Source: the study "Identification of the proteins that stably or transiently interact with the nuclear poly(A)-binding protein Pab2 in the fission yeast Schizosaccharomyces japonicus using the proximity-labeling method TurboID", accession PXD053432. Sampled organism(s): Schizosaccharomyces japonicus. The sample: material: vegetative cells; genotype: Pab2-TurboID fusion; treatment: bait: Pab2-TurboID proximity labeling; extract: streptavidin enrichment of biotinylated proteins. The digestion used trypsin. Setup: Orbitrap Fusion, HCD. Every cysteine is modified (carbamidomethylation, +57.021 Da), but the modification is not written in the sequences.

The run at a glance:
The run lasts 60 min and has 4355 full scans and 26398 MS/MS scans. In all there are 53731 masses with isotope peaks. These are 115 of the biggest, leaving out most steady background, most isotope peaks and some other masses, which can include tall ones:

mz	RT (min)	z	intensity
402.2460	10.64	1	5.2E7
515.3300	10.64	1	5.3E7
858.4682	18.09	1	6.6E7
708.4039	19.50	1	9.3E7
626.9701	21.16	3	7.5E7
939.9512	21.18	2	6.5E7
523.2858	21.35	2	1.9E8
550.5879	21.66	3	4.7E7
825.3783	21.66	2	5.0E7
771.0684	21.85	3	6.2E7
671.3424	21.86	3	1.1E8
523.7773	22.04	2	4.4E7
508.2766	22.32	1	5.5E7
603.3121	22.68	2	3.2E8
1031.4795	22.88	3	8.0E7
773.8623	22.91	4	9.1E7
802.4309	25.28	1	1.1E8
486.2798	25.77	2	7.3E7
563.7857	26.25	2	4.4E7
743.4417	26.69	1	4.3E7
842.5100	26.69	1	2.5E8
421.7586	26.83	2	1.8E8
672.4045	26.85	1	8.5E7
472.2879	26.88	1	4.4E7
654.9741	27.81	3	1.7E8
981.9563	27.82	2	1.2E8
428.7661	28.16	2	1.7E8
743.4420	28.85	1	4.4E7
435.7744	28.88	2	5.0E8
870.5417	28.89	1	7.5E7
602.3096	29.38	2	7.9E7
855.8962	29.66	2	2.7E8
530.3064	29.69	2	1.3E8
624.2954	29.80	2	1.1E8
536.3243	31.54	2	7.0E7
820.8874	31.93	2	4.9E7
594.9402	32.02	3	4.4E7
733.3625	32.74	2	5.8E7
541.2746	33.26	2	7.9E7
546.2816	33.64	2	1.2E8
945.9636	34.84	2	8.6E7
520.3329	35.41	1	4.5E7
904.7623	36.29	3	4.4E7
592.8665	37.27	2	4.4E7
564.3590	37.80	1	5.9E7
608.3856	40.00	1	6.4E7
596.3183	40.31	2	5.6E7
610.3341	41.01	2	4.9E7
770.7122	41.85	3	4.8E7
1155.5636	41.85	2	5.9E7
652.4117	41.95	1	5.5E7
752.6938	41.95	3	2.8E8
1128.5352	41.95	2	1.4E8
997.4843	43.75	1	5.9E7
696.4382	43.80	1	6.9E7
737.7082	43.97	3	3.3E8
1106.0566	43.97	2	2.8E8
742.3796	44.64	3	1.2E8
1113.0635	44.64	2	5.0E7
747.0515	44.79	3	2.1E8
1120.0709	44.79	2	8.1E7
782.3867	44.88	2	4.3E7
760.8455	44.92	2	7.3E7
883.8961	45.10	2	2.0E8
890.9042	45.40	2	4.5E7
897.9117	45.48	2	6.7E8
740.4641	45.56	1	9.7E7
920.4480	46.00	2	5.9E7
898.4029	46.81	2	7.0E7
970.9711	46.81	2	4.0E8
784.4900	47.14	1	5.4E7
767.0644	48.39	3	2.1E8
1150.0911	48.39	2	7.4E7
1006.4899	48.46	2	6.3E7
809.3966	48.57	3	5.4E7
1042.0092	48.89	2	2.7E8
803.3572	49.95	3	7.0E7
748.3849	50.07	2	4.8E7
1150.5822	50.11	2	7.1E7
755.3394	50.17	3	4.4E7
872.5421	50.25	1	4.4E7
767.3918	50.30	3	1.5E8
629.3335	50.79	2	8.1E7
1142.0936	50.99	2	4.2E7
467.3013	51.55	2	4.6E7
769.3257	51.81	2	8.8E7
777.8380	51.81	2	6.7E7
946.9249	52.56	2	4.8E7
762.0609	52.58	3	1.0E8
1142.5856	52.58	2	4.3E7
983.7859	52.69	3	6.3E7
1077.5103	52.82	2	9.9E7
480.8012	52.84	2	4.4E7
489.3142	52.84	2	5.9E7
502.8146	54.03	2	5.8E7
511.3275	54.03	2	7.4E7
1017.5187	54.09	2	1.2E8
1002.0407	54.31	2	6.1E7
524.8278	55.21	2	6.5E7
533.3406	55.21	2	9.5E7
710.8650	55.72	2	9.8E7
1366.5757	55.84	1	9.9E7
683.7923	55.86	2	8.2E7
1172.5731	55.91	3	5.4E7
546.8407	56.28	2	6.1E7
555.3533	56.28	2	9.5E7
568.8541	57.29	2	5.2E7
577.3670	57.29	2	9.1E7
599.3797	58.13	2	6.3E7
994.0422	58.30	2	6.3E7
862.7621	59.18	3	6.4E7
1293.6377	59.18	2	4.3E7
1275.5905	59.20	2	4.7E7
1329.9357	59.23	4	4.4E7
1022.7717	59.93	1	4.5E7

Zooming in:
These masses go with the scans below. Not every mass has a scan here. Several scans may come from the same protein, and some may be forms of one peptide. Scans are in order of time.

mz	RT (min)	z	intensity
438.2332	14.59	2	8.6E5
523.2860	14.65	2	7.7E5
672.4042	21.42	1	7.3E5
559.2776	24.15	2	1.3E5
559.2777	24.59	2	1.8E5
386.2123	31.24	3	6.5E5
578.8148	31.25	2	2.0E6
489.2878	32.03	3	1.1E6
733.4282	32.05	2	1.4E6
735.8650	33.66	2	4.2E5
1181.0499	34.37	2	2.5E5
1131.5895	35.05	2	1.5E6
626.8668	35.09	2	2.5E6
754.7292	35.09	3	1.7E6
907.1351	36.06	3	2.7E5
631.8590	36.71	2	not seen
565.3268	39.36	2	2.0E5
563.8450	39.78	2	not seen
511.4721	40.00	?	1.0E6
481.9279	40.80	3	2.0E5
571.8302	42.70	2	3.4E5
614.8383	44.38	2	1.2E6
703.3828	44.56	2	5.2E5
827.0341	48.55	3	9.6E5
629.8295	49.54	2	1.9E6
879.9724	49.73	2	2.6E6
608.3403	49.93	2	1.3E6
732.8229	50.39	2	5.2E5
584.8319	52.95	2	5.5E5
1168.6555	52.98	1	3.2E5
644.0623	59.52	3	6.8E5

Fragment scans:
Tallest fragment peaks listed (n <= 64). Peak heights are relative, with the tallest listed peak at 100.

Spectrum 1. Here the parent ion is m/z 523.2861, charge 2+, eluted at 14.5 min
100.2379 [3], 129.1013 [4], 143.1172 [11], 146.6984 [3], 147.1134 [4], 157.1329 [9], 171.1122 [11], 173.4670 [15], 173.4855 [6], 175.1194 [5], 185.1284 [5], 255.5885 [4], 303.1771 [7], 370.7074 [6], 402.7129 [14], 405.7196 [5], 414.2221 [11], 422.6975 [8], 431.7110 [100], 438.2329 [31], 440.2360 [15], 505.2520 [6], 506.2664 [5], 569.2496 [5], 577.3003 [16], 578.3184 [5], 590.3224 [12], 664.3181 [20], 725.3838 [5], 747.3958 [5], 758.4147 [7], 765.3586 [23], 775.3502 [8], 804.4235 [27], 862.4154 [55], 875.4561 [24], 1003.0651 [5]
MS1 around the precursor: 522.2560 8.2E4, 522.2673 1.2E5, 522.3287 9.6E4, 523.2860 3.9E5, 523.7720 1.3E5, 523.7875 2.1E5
Possible identities:
1. GLAGGLHHQR, high
Protein: 60S ribosomal protein L27/L28 (rpl28b, B6K0J0)
Ions assigned: a2 at 143.1172, b2 at 171.1122, y1 at 175.1194, y2 at 303.1771, y7^2 at 402.7129, y8^2 at 438.2329, y3 at 440.2360, y4 at 577.3003, b8-H2O at 725.3838, y6 at 747.3958, y7 at 804.4235, y8 at 875.4561

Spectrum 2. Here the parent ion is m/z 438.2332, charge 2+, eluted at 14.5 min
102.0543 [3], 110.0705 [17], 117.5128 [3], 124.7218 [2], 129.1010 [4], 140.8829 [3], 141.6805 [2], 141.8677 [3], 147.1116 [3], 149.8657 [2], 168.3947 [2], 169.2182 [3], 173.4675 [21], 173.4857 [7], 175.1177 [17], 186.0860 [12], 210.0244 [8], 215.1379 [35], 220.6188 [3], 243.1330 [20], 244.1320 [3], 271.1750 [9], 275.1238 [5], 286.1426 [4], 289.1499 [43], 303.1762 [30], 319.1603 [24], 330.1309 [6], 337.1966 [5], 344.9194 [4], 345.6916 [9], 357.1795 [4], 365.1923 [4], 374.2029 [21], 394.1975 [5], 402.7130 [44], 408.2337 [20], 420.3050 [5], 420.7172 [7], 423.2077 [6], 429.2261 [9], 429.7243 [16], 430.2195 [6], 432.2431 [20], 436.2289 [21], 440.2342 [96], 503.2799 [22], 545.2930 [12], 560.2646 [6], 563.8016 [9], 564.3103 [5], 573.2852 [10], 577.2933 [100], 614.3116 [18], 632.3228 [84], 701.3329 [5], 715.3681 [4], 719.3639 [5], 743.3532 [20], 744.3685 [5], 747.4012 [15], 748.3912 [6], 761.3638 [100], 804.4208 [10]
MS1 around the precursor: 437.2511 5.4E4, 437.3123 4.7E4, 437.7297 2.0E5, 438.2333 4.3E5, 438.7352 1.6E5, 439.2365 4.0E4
Relative to scan 1, the neutral mass is about 170.11 Da lighter. The peaks in common include scan 1's y1, y2, y3, y4, y6, y7 and y7^2.
Possible identities:
1. AGGLHHQR, high
Protein: 60S ribosomal protein L27/L28 (rpl28b, B6K0J0)
Ions assigned: H immonium at 110.0705, y1 at 175.1177, b3 at 186.0860, int. HH at 275.1238, y4^2 at 289.1499, y2 at 303.1762, y5^2 at 345.6916, int. GGLH at 365.1923, y6^2 at 374.2029, y7-NH3^2 at 394.1975, y7^2 at 402.7130, a5 at 408.2337, y3-NH3 at 423.2077, p-H2O^2 at 429.2261, b5 at 436.2289, y3 at 440.2342, a6 at 545.2930, y4-NH3 at 560.2646, b6 at 573.2852, y4 at 577.2933, y6 at 747.4012, y7 at 804.4208

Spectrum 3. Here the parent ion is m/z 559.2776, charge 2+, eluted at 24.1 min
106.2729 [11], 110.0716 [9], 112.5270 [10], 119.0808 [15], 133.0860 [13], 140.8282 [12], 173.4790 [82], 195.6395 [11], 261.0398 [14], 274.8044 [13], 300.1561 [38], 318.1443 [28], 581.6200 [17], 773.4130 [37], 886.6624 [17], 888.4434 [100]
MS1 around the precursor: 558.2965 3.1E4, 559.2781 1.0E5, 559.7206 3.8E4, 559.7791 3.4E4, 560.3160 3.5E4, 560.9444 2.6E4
Possible identities:
1. TQDDELLQR, fairly high
Protein: Aminopeptidase (ape2, B6JXP0)
Ions assigned: y6 at 773.4130, y7 at 888.4434

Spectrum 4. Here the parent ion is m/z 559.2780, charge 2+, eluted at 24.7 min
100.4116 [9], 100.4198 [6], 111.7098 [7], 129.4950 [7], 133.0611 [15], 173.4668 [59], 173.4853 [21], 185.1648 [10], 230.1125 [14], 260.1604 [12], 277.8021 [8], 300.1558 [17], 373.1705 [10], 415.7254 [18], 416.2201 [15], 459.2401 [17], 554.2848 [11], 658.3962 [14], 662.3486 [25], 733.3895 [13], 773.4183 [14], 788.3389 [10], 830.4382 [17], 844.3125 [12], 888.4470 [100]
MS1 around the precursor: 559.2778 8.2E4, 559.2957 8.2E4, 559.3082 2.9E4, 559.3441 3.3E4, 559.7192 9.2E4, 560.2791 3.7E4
Possible identities:
1. TQDDELLQR, fairly high
Protein: Aminopeptidase (ape2, B6JXP0)
Ions assigned: b2 at 230.1125, y5 at 658.3962, y6 at 773.4183, y7 at 888.4470

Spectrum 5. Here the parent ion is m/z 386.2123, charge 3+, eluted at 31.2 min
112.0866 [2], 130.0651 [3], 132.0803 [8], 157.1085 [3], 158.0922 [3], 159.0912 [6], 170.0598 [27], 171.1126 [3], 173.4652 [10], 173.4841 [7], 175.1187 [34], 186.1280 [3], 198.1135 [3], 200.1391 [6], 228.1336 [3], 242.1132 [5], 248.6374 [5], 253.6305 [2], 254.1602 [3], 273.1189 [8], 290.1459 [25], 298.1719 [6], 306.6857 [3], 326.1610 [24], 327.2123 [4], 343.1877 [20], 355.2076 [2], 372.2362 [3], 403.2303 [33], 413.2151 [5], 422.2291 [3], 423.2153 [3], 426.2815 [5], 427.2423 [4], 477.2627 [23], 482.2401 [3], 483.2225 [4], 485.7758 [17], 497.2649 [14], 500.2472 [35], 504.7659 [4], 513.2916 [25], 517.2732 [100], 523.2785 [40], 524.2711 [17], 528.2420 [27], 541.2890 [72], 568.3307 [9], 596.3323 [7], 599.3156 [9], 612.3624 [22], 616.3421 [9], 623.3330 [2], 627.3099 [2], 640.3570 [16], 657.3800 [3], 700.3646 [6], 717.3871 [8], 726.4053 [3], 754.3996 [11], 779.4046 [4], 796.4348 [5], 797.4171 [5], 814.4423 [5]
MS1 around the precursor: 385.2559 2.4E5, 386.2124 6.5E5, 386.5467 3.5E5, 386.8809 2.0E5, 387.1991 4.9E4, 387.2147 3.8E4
Possible identities:
1. WRPTVNLDR, high
Protein: 60S ribosomal protein L27/L28 (rpl28b, B6K0J0)
Ions assigned: R-NH3 immonium at 112.0866, y1-H2O at 157.1085, y1-NH3 at 158.0922, W immonium at 159.0912, y1 at 175.1187, int. NL-CO at 200.1391, int. NL at 228.1336, int. RP at 254.1602, y2-NH3 at 273.1189, y2 at 290.1459, b2-NH3 at 326.1610, b2 at 343.1877, int. RPT at 355.2076, y3 at 403.2303, b3-H2O at 422.2291, b3-NH3 at 423.2153, y8-NH3^2 at 477.2627, y8^2 at 485.7758, y4-NH3 at 500.2472, a4 at 513.2916, y4 at 517.2732, b4-H2O at 523.2785, b4 at 541.2890, y5-NH3 at 599.3156, a5 at 612.3624, y5 at 616.3421, b5-NH3 at 623.3330, b5 at 640.3570, y6-NH3 at 700.3646, y6 at 717.3871, a6 at 726.4053, b6 at 754.3996, y7-H2O at 796.4348, y7-NH3 at 797.4171, y7 at 814.4423

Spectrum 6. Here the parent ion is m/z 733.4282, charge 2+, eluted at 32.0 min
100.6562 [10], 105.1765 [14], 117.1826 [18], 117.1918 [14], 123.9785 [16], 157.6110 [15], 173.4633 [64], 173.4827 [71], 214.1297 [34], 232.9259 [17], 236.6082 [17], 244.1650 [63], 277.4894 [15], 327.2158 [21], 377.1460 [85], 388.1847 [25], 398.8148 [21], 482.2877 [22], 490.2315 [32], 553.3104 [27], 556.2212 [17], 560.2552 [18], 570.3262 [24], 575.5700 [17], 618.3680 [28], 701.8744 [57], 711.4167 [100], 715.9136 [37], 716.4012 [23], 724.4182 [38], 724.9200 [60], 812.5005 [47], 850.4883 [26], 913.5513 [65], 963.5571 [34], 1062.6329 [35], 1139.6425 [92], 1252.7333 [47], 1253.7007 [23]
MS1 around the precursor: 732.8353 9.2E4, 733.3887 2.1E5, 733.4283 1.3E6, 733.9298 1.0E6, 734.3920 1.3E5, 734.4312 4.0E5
Possible identities:
1. GRLPETPVIVQTR, high
Protein: 60S ribosomal protein L27/L28 (rpl28b, B6K0J0)
Ions assigned: b2 at 214.1297, b3 at 327.2158, b9^2 at 482.2877, b5 at 553.3104, y10^2 at 570.3262, p-H2O^2 at 724.4182, p-NH3^2 at 724.9200, y7 at 812.5005, b8 at 850.4883, y8 at 913.5513, b9 at 963.5571, b10 at 1062.6329, y10 at 1139.6425, y11 at 1252.7333

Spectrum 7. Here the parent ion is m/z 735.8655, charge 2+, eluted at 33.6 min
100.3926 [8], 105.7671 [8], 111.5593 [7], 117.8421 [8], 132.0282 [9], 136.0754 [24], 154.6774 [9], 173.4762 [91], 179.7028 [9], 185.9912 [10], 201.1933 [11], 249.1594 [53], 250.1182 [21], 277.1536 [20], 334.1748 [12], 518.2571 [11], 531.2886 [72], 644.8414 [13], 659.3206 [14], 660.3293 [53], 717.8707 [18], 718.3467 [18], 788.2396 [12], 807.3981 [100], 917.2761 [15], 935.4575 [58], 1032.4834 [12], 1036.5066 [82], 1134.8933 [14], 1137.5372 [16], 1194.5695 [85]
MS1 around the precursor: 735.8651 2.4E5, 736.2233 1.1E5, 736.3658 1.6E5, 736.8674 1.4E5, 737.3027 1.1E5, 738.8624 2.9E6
Possible identities:
1. YLGTTQFEPTSAR, high
Protein: Aminopeptidase (ape2, B6JXP0)
Ions assigned: Y immonium at 136.0754, a2 at 249.1594, b2 at 277.1536, b3 at 334.1748, b5-H2O at 518.2571, y5 at 531.2886, y6 at 660.3293, y7 at 807.3981, y8 at 935.4575, y9 at 1036.5066, y10 at 1137.5372, y11 at 1194.5695

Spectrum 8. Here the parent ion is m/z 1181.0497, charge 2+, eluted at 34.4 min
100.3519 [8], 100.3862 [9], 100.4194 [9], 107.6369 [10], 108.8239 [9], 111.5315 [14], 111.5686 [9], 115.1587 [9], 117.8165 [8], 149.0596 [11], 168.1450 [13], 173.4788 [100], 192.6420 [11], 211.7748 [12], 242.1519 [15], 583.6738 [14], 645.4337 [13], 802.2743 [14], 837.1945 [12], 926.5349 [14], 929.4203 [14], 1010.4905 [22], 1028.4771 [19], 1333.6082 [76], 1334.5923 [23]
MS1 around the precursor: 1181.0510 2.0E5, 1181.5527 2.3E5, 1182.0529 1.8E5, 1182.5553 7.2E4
Possible identities:
1. IQVNETDEVPQETSADESELK, low
Protein: Ubiquitin-activating enzyme E1 1 (uba1, B6JWS7), if the peptide is right
Ions assigned: b2 at 242.1519, b8 at 929.4203, b9-H2O at 1010.4905, b9 at 1028.4771, y12 at 1333.6082

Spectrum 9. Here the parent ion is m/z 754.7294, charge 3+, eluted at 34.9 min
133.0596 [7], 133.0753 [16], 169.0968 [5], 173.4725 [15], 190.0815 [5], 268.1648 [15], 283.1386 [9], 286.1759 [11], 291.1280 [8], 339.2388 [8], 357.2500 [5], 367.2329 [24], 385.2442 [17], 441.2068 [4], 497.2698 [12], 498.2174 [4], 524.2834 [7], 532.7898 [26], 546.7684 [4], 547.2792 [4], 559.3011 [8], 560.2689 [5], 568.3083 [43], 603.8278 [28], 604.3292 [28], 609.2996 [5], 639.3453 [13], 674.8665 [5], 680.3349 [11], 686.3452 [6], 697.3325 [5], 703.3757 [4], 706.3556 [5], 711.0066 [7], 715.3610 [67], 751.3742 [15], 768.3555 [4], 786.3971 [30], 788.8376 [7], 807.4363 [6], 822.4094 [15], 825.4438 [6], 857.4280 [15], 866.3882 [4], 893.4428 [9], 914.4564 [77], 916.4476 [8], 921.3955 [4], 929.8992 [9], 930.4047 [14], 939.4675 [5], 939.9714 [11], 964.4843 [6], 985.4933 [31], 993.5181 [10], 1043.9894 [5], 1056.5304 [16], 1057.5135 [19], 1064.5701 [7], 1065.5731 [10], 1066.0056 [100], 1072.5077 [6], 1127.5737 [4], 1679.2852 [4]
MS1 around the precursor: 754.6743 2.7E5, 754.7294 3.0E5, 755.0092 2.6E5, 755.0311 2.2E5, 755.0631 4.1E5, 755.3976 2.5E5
Possible identities:
1. LATVPSGGAAPAAAAAAGAAPAAEEAK, high
Protein: 60S acidic ribosomal protein P2B subunit (rpp202, B6JZT8)
Ions assigned: b3-H2O at 268.1648, b3 at 286.1759, a4 at 357.2500, b4-H2O at 367.2329, b4 at 385.2442, int. PSGGAA at 441.2068, int. PAAEE at 498.2174, y7 at 715.3610, y8 at 786.3971, b10-H2O at 807.4363, b10 at 825.4438, y9 at 857.4280, y10 at 914.4564, y23^2 at 939.4675, y23^2+i at 939.9714, y11 at 985.4933, y12 at 1056.5304, b13 at 1064.5701, b13+i at 1065.5731, y13 at 1127.5737

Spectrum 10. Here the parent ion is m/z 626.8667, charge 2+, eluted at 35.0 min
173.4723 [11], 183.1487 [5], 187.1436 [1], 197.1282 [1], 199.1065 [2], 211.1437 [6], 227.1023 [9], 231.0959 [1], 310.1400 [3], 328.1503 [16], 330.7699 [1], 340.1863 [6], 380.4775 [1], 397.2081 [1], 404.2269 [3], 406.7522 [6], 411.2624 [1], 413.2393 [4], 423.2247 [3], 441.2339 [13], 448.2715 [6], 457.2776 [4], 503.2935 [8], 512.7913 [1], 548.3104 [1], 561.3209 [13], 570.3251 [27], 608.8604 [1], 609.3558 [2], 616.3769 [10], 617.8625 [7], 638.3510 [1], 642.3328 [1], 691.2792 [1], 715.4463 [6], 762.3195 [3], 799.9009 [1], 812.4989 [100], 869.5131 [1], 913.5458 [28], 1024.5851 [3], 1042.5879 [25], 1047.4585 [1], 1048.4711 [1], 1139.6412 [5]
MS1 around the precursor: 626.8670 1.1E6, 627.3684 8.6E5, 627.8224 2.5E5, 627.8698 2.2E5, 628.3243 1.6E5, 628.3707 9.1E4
Relative to scan 6, this peptide measures about 213.12 Da lighter. Recurring here: scan 6's y7, y8, y10 and y10^2. Shifted by that mass: scan 6's b5 to 340.1863 (b3 here).
Possible identities:
1. LPETPVIVQTR, high
Protein: 60S ribosomal protein L27/L28 (rpl28b, B6K0J0)
Ions assigned: a2 at 183.1487, int. PV at 197.1282, int. TP at 199.1065, b2 at 211.1437, int. PE at 227.1023, int. ET at 231.0959, int. PET-H2O at 310.1400, int. PET at 328.1503, b3 at 340.1863, y3 at 404.2269, y7^2 at 406.7522, int. TPVI at 411.2624, a4 at 413.2393, b4-H2O at 423.2247, b4 at 441.2339, y8-H2O^2 at 448.2715, y8^2 at 457.2776, y4 at 503.2935, y9-H2O^2 at 512.7913, y10-H2O^2 at 561.3209, y10^2 at 570.3251, y5 at 616.3769, p-H2O^2 at 617.8625, y6 at 715.4463, y7 at 812.4989, y8 at 913.5458, y9-H2O at 1024.5851, y9 at 1042.5879, y10 at 1139.6412

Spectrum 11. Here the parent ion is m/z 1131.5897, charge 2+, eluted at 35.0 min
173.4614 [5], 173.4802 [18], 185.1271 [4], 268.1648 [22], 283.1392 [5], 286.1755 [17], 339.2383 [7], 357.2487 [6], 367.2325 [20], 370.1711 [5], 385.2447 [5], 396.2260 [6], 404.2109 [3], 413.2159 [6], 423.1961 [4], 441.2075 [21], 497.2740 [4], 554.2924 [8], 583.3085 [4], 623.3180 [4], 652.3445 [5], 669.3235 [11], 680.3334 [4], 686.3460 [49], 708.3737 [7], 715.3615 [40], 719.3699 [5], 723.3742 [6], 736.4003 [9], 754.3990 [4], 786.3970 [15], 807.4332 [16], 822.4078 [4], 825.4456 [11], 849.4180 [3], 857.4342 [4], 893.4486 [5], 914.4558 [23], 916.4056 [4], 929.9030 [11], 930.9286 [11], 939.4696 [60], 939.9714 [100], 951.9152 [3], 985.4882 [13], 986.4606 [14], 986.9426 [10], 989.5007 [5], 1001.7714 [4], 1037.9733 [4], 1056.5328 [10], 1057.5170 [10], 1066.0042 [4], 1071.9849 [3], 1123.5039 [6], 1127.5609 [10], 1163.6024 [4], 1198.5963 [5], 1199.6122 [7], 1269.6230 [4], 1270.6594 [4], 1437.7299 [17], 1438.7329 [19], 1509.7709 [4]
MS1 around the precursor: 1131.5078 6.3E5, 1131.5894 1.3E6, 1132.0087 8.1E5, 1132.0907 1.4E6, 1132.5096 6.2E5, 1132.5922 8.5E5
The same neutral mass as scan 9, in a different charge state and at about the same time. Shared peaks include that scan's y7, y8, y9, y10, y11, y12, y13 and y23^2.
Possible identities:
1. LATVPSGGAAPAAAAAAGAAPAAEEAK, high
Protein: 60S acidic ribosomal protein P2B subunit (rpp202, B6JZT8)
Ions assigned: b2 at 185.1271, b3-H2O at 268.1648, b3 at 286.1755, a4 at 357.2487, b4-H2O at 367.2325, int. PSGGA at 370.1711, b4 at 385.2447, int. PSGGAA at 441.2075, y7 at 715.3615, y17^2 at 719.3699, b9-H2O at 736.4003, b9 at 754.3990, y8 at 786.3970, b10-H2O at 807.4332, b10 at 825.4456, y9 at 857.4342, y10 at 914.4558, y23^2 at 939.4696, y23^2+i at 939.9714, y11 at 985.4882, y12 at 1056.5328, y13 at 1127.5609, y14 at 1198.5963, y17 at 1437.7299, y17+i at 1438.7329

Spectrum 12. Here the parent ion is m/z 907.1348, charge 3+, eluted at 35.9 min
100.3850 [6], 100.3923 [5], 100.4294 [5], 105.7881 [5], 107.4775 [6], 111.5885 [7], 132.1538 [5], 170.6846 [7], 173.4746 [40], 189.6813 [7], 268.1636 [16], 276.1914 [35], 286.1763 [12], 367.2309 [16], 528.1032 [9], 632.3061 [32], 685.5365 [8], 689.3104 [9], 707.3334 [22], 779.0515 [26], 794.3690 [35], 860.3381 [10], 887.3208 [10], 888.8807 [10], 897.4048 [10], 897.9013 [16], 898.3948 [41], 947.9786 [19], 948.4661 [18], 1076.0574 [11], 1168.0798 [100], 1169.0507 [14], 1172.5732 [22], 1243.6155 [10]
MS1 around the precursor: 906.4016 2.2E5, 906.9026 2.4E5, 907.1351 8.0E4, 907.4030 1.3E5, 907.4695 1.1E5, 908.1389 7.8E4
Relative to scan 9, this peptide measures about 457.22 Da heavier. Recurring here: that scan's b3. Moved by the same mass, divided by the ion's charge: that scan's y7 to 1172.5732 (y11 here), y8 to 1243.6155 (y12 here), y23^2 to 1168.0798 (y27^2 here).
Possible identities:
1. LATVPSGGAAPAAAAAAGAAPAAEEAKEEAK, low
Protein: 60S acidic ribosomal protein P2B subunit (rpp202, B6JZT8), if the peptide is right
Ions assigned: b3-H2O at 268.1636, b3 at 286.1763, b4-H2O at 367.2309, y21^2 at 947.9786, y27^2 at 1168.0798, y11 at 1172.5732, y12 at 1243.6155

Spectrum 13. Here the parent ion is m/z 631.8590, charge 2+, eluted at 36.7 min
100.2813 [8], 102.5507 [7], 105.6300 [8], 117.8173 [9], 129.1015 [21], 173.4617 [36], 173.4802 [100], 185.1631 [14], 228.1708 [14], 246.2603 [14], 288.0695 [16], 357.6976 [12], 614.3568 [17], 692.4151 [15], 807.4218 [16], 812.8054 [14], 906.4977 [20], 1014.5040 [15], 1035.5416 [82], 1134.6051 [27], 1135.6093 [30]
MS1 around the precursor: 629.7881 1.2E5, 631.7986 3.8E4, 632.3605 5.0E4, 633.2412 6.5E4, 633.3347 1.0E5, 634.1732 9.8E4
Possible identities:
1. KVEVDYLLQR, high
Protein: Chorismate mutase (aro7, B6JVV2)
Ions assigned: b2 at 228.1708, y5 at 692.4151, y6 at 807.4218, y7 at 906.4977, y8 at 1035.5416, y9 at 1134.6051, y9+i at 1135.6093

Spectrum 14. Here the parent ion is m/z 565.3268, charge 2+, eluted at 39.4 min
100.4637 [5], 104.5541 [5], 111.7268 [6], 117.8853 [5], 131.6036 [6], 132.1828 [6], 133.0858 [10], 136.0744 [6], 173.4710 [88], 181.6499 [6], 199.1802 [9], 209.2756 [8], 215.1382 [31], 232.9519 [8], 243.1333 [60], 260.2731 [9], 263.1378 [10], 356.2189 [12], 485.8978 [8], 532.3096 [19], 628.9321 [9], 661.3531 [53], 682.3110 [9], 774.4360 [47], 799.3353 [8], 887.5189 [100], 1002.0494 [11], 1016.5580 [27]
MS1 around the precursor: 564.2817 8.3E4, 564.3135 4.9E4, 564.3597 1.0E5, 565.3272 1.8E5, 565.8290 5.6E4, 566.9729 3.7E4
Possible identities:
1. IELLESNLAK, high
Protein: GTPase activating protein (spa2, B6K4R3)
Ions assigned: a2 at 215.1382, b2 at 243.1333, b3 at 356.2189, y5 at 532.3096, y6 at 661.3531, y7 at 774.4360, y8 at 887.5189, y9 at 1016.5580

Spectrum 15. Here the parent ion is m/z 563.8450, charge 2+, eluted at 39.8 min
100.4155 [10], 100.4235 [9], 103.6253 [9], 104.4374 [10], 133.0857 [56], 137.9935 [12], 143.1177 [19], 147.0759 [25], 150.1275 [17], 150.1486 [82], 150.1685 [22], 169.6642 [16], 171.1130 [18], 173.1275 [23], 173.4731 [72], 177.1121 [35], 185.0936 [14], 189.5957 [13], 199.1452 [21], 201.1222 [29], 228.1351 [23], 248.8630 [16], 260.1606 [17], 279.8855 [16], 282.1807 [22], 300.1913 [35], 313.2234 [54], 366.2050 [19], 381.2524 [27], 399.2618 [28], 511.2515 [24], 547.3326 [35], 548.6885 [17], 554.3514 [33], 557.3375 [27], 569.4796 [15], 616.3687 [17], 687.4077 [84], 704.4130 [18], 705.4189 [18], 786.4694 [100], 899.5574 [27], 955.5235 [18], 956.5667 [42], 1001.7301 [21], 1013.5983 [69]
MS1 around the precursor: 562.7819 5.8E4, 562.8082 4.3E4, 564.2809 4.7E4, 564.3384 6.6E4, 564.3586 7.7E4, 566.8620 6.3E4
Possible identities:
1. IGGIVAQEVLK, high
Protein: Ubiquitin-activating enzyme E1 1 (uba1, B6JWS7)
Ions assigned: a2 at 143.1177, b2 at 171.1130, b3 at 228.1351, y5 at 616.3687, y6 at 687.4077, y7 at 786.4694, y8 at 899.5574, y9 at 956.5667, y10 at 1013.5983

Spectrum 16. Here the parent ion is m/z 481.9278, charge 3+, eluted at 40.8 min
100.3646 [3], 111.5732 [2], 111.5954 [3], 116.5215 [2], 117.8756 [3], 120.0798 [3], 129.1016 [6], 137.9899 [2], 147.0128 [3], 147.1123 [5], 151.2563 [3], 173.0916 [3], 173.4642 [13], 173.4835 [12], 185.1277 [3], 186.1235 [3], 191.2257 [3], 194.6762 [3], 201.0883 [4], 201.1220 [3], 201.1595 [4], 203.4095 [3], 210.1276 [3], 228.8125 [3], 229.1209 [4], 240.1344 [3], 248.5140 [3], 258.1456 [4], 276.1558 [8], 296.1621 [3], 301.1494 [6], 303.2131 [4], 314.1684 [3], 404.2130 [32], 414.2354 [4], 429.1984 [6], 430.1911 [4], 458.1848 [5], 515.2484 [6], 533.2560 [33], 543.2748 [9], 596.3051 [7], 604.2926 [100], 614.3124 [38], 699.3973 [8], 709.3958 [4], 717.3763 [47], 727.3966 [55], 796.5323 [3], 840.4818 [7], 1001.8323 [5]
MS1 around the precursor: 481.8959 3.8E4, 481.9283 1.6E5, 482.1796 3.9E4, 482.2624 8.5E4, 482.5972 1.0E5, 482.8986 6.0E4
Possible identities:
1. GKDLEALIAEGAEK, high
Protein: 60S acidic ribosomal protein P2B subunit (rpp202, B6JZT8)
Ions assigned: y1-H2O at 129.1016, y1 at 147.1123, int. EA-CO at 173.0916, int. AL at 185.1277, b2 at 186.1235, int. EA at 201.0883, y2-H2O at 258.1456, y2 at 276.1558, int. LEA-H2O at 296.1621, b3 at 301.1494, int. LEA at 314.1684, y4 at 404.2130, b4 at 414.2354, int. DLEA at 429.1984, y5-H2O at 515.2484, y5 at 533.2560, b5 at 543.2748, b6-H2O at 596.3051, y6 at 604.2926, b6 at 614.3124, a7 at 699.3973, y7 at 717.3763, b7 at 727.3966, b8 at 840.4818

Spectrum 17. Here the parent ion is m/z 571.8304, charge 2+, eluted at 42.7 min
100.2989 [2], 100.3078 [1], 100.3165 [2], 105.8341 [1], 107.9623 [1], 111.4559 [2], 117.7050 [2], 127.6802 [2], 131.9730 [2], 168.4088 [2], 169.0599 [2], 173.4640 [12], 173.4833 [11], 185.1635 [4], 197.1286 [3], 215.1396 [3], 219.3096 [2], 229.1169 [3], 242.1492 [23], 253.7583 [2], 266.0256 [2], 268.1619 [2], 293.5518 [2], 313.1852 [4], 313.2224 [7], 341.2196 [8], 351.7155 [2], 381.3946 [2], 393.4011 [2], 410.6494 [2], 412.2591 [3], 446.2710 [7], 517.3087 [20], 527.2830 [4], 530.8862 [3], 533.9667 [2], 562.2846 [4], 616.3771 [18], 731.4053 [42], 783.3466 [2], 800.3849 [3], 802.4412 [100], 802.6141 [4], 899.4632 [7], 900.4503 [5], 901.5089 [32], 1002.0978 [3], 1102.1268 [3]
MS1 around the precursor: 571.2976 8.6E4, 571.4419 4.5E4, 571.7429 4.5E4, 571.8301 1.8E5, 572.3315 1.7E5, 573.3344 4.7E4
Possible identities:
1. AGLVADVAAISR, high
Protein: Aminopeptidase (ape2, B6JXP0)
Ions assigned: b3 at 242.1492, a4 at 313.2224, b4 at 341.2196, b5 at 412.2591, y4 at 446.2710, y5 at 517.3087, b6 at 527.2830, y6 at 616.3771, y7 at 731.4053, y8 at 802.4412, y9 at 901.5089

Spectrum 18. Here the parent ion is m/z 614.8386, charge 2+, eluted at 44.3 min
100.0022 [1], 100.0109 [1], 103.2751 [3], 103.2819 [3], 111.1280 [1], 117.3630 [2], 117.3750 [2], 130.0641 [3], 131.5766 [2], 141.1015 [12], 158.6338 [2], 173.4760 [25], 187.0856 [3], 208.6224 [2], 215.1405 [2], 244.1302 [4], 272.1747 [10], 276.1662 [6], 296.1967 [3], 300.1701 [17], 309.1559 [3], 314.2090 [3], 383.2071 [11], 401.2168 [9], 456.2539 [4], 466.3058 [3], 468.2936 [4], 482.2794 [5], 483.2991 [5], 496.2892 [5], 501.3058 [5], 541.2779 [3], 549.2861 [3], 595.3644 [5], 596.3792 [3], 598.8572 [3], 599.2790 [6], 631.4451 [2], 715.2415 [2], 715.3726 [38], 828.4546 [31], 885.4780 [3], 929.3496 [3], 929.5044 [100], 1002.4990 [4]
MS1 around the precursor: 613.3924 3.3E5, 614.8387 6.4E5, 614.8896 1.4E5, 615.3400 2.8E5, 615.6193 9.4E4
Possible identities:
1. LWTLVPNETR, fairly high
Protein: a variant or close relative of 60S ribosomal protein L27/L28 (rpl28b, B6K0J0)
Ions assigned: int. TL at 215.1405, a2 at 272.1747, y2 at 276.1662, int. TLV-H2O at 296.1967, b2 at 300.1701, int. TLV at 314.2090, b3-H2O at 383.2071, b3 at 401.2168, y8-H2O^2 at 456.2539, b4-H2O at 496.2892, y9-H2O^2 at 549.2861, b5-H2O at 595.3644, y5-NH3 at 599.2790, y6 at 715.3726, y7 at 828.4546, y8 at 929.5044

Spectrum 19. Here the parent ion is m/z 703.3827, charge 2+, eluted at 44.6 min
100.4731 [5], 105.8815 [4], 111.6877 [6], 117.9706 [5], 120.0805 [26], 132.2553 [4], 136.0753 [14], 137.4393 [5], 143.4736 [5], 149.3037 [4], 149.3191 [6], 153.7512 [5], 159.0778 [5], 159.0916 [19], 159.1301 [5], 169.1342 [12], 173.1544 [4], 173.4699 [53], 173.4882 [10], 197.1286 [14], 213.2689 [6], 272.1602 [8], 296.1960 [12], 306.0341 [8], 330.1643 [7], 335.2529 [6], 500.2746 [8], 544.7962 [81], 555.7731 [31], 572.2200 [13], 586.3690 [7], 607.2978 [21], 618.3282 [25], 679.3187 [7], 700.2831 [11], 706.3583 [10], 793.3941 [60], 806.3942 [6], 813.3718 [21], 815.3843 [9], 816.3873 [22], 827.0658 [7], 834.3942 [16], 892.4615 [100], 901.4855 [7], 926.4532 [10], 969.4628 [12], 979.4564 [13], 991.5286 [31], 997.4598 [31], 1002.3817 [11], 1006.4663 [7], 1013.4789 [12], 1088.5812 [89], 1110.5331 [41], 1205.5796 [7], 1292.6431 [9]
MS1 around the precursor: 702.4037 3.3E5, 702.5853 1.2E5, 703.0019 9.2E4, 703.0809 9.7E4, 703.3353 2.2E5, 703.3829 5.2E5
Possible identities:
1. IGFPVVSVTETEK, high
Protein: Aminopeptidase (ape2, B6JXP0)
Ions assigned: F immonium at 120.0805, int. PV-CO at 169.1342, int. PV at 197.1286, int. PVV at 296.1960, int. VTE at 330.1643, y10^2 at 544.7962, y5 at 607.2978, y11^2 at 618.3282, y6 at 706.3583, y7 at 793.3941, y8 at 892.4615, y9 at 991.5286, y10 at 1088.5812

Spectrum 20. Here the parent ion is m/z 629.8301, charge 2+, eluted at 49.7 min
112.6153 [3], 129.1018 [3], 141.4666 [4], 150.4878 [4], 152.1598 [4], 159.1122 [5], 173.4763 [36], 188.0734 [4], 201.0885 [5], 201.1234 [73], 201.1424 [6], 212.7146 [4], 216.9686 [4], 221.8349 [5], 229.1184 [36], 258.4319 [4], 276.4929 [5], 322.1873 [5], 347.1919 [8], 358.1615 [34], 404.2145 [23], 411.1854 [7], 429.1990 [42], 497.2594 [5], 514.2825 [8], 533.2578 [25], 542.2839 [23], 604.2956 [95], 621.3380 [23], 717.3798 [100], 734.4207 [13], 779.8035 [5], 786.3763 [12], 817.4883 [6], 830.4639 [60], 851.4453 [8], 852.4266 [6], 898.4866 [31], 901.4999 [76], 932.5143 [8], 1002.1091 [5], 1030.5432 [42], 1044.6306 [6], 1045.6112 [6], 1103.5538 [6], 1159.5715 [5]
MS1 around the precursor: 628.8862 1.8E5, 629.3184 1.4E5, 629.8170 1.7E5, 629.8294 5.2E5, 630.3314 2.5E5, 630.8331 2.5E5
Relative to scan 16, the neutral mass is about 185.12 Da lighter. Recurring here: that scan's y4, y5, y6 and y7. Shifted by that mass: that scan's b4 to 229.1184 (b2 here), b5 to 358.1615 (b3 here), b6 to 429.1990 (b4 here), b7 to 542.2839 (b5 here).
Possible identities:
1. DLEALIAEGAEK, high
Protein: 60S acidic ribosomal protein P2B subunit (rpp202, B6JZT8)
Ions assigned: y1-H2O at 129.1018, int. EA at 201.0885, a2 at 201.1234, b2 at 229.1184, y3 at 347.1919, b3 at 358.1615, y4 at 404.2145, b4-H2O at 411.1854, b4 at 429.1990, y5 at 533.2578, b5 at 542.2839, y6 at 604.2956, y7 at 717.3798, y8 at 830.4639, y9 at 901.4999, y10 at 1030.5432

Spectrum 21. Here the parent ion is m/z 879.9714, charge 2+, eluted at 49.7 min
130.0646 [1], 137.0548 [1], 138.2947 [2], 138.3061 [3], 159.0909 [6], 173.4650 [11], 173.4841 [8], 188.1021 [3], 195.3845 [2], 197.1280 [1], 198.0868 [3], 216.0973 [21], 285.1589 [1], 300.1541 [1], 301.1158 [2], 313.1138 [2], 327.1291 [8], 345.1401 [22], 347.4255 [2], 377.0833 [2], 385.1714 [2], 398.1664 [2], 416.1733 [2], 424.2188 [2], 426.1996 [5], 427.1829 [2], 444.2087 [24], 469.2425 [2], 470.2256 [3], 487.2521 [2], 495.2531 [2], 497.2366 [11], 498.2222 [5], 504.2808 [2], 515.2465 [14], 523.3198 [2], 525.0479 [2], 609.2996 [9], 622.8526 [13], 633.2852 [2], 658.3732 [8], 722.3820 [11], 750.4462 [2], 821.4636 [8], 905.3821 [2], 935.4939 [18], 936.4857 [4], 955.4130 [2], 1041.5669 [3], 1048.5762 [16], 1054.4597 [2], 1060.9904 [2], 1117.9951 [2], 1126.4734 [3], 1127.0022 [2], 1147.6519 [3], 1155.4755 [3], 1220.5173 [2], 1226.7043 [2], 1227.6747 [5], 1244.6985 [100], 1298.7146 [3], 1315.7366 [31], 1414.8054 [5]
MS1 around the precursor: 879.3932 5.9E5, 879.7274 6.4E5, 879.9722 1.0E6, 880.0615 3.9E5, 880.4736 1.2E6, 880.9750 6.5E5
Possible identities:
1. NTEVAPVINVLNAGYGK, high
Protein: 60S ribosomal protein L27/L28 (rpl28b, B6K0J0)
Ions assigned: a2 at 188.1021, int. PV at 197.1280, b2-H2O at 198.0868, b2 at 216.0973, int. EVA at 300.1541, b3-H2O at 327.1291, b3 at 345.1401, y4 at 424.2188, b4-H2O at 426.1996, b4-NH3 at 427.1829, b4 at 444.2087, a5 at 487.2521, y5 at 495.2531, b5-H2O at 497.2366, b5-NH3 at 498.2222, b5 at 515.2465, int. PVINV at 523.3198, y6 at 609.2996, y12^2 at 622.8526, y13^2 at 658.3732, y7 at 722.3820, y9 at 935.4939, y10 at 1048.5762, y11 at 1147.6519, y12-NH3 at 1227.6747, y12 at 1244.6985, y13-NH3 at 1298.7146, y13 at 1315.7366, y14 at 1414.8054

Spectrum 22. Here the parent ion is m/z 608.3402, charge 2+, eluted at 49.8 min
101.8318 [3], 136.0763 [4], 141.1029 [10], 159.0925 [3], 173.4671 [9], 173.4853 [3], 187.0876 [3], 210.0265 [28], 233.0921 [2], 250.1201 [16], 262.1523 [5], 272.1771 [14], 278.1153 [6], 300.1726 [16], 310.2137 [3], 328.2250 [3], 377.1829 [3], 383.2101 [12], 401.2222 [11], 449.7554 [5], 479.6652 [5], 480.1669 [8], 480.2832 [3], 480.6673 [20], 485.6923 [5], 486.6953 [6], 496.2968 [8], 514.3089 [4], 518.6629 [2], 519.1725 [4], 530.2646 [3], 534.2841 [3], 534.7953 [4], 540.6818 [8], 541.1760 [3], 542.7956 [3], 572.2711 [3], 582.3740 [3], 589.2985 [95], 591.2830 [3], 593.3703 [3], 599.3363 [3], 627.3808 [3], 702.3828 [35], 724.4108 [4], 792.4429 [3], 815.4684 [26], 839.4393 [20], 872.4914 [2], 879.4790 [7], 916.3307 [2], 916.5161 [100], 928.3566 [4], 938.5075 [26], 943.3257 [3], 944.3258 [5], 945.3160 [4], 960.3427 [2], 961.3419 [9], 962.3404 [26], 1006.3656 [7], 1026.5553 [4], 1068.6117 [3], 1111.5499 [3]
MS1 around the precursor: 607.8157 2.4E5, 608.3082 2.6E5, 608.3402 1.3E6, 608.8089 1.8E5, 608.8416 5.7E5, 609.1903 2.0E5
Possible identities:
1. LWTLLPTESR, high
Protein: 60S ribosomal protein L27/L28 (rpl28b, B6K0J0)
Ions assigned: W immonium at 159.0925, y2 at 262.1523, a2 at 272.1771, b2 at 300.1726, int. TLL-H2O at 310.2137, int. TLL at 328.2250, b3-H2O at 383.2101, b3 at 401.2222, y8-H2O^2 at 449.7554, b4-H2O at 496.2968, b4 at 514.3089, y9-H2O^2 at 542.7956, y5-NH3 at 572.2711, y5 at 589.2985, p-H2O^2 at 599.3363, y6 at 702.3828, y7 at 815.4684, y8 at 916.5161

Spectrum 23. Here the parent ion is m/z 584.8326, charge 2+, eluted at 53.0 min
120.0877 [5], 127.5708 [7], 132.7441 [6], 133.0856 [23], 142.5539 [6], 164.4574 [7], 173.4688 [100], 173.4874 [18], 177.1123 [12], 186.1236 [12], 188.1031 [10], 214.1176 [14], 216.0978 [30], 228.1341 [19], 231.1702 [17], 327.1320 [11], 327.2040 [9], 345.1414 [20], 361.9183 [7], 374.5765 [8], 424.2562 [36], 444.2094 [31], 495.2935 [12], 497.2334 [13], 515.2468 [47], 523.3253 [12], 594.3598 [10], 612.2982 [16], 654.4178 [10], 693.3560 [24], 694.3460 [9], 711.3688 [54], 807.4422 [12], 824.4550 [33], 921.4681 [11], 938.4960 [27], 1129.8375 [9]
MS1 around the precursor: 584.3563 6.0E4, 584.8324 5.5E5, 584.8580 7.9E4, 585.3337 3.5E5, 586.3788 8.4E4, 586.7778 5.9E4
Relative to scan 21, this peptide measures about 590.28 Da lighter. The peaks in common include that scan's b2, b3, b4 and b5. Moved by the same mass: scan 21's y12 to 654.4178 (y6 here).
Possible identities:
1. NTEVAPVINVL, high
Protein: 60S ribosomal protein L27/L28 (rpl28b, B6K0J0)
Ions assigned: int. NV-CO at 186.1236, a2 at 188.1031, int. NV at 214.1176, b2 at 216.0978, int. IN at 228.1341, y2 at 231.1702, b3-H2O at 327.1320, y3-H2O at 327.2040, b3 at 345.1414, int. PVIN at 424.2562, b4 at 444.2094, b5-H2O at 497.2334, b5 at 515.2468, int. PVINV at 523.3253, b6 at 612.2982, y6 at 654.4178, b7-H2O at 693.3560, b7-NH3 at 694.3460, b7 at 711.3688, b8 at 824.4550, b9-NH3 at 921.4681, b9 at 938.4960

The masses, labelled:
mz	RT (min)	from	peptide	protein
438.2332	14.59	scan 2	AGGLHHQR	rpl28b
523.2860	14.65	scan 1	GLAGGLHHQR	rpl28b
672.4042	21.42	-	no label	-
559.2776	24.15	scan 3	TQDDELLQR	ape2
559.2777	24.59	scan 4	TQDDELLQR	ape2
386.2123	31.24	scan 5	WRPTVNLDR	rpl28b
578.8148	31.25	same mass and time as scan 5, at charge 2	WRPTVNLDR	rpl28b
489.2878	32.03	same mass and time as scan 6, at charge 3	GRLPETPVIVQTR	rpl28b
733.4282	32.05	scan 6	GRLPETPVIVQTR	rpl28b
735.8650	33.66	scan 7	YLGTTQFEPTSAR	ape2
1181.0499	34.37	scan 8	IQVNETDEVPQETSADESELK (uncertain)	uba1, if the peptide is right
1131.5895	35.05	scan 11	LATVPSGGAAPAAAAAAGAAPAAEEAK	rpp202
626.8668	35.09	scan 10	LPETPVIVQTR	rpl28b
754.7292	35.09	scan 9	LATVPSGGAAPAAAAAAGAAPAAEEAK	rpp202
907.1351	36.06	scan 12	LATVPSGGAAPAAAAAAGAAPAAEEAKEEAK (uncertain)	rpp202, if the peptide is right
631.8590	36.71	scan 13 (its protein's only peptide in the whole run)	KVEVDYLLQR	aro7 (rests on one peptide)
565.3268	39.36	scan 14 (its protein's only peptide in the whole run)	IELLESNLAK	spa2 (rests on one peptide)
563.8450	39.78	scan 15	IGGIVAQEVLK	uba1
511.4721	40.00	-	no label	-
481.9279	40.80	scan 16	GKDLEALIAEGAEK	rpp202
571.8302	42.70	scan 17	AGLVADVAAISR	ape2
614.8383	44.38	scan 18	LWTLVPNETR	a variant or close relative of rpl28b
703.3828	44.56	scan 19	IGFPVVSVTETEK	ape2
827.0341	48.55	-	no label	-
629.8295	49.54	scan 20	DLEALIAEGAEK	rpp202
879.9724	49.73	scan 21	NTEVAPVINVLNAGYGK	rpl28b
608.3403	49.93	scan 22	LWTLLPTESR	rpl28b
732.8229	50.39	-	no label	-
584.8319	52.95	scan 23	NTEVAPVINVL	rpl28b
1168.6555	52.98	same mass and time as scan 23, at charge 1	NTEVAPVINVL	rpl28b
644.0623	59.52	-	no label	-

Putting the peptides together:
- Scans 1, 2, 5, 6, 10, 18, 21, 22 and 23: 9 peptides of 60S ribosomal protein L27/L28 (rpl28b, B6K0J0) or of its close relatives.
- Scans 3, 4, 7, 17 and 19: 4 peptides of Aminopeptidase (ape2, B6JXP0). These scans cover residues 138-150, 466-478, 580-591 and 753-761 of its 883 residues.
- Scans 9, 11, 16 and 20: 3 peptides of 60S acidic ribosomal protein P2B subunit (rpp202, B6JZT8). These scans cover residues 48-88 of its 109 residues. Scan 12 may belong here too.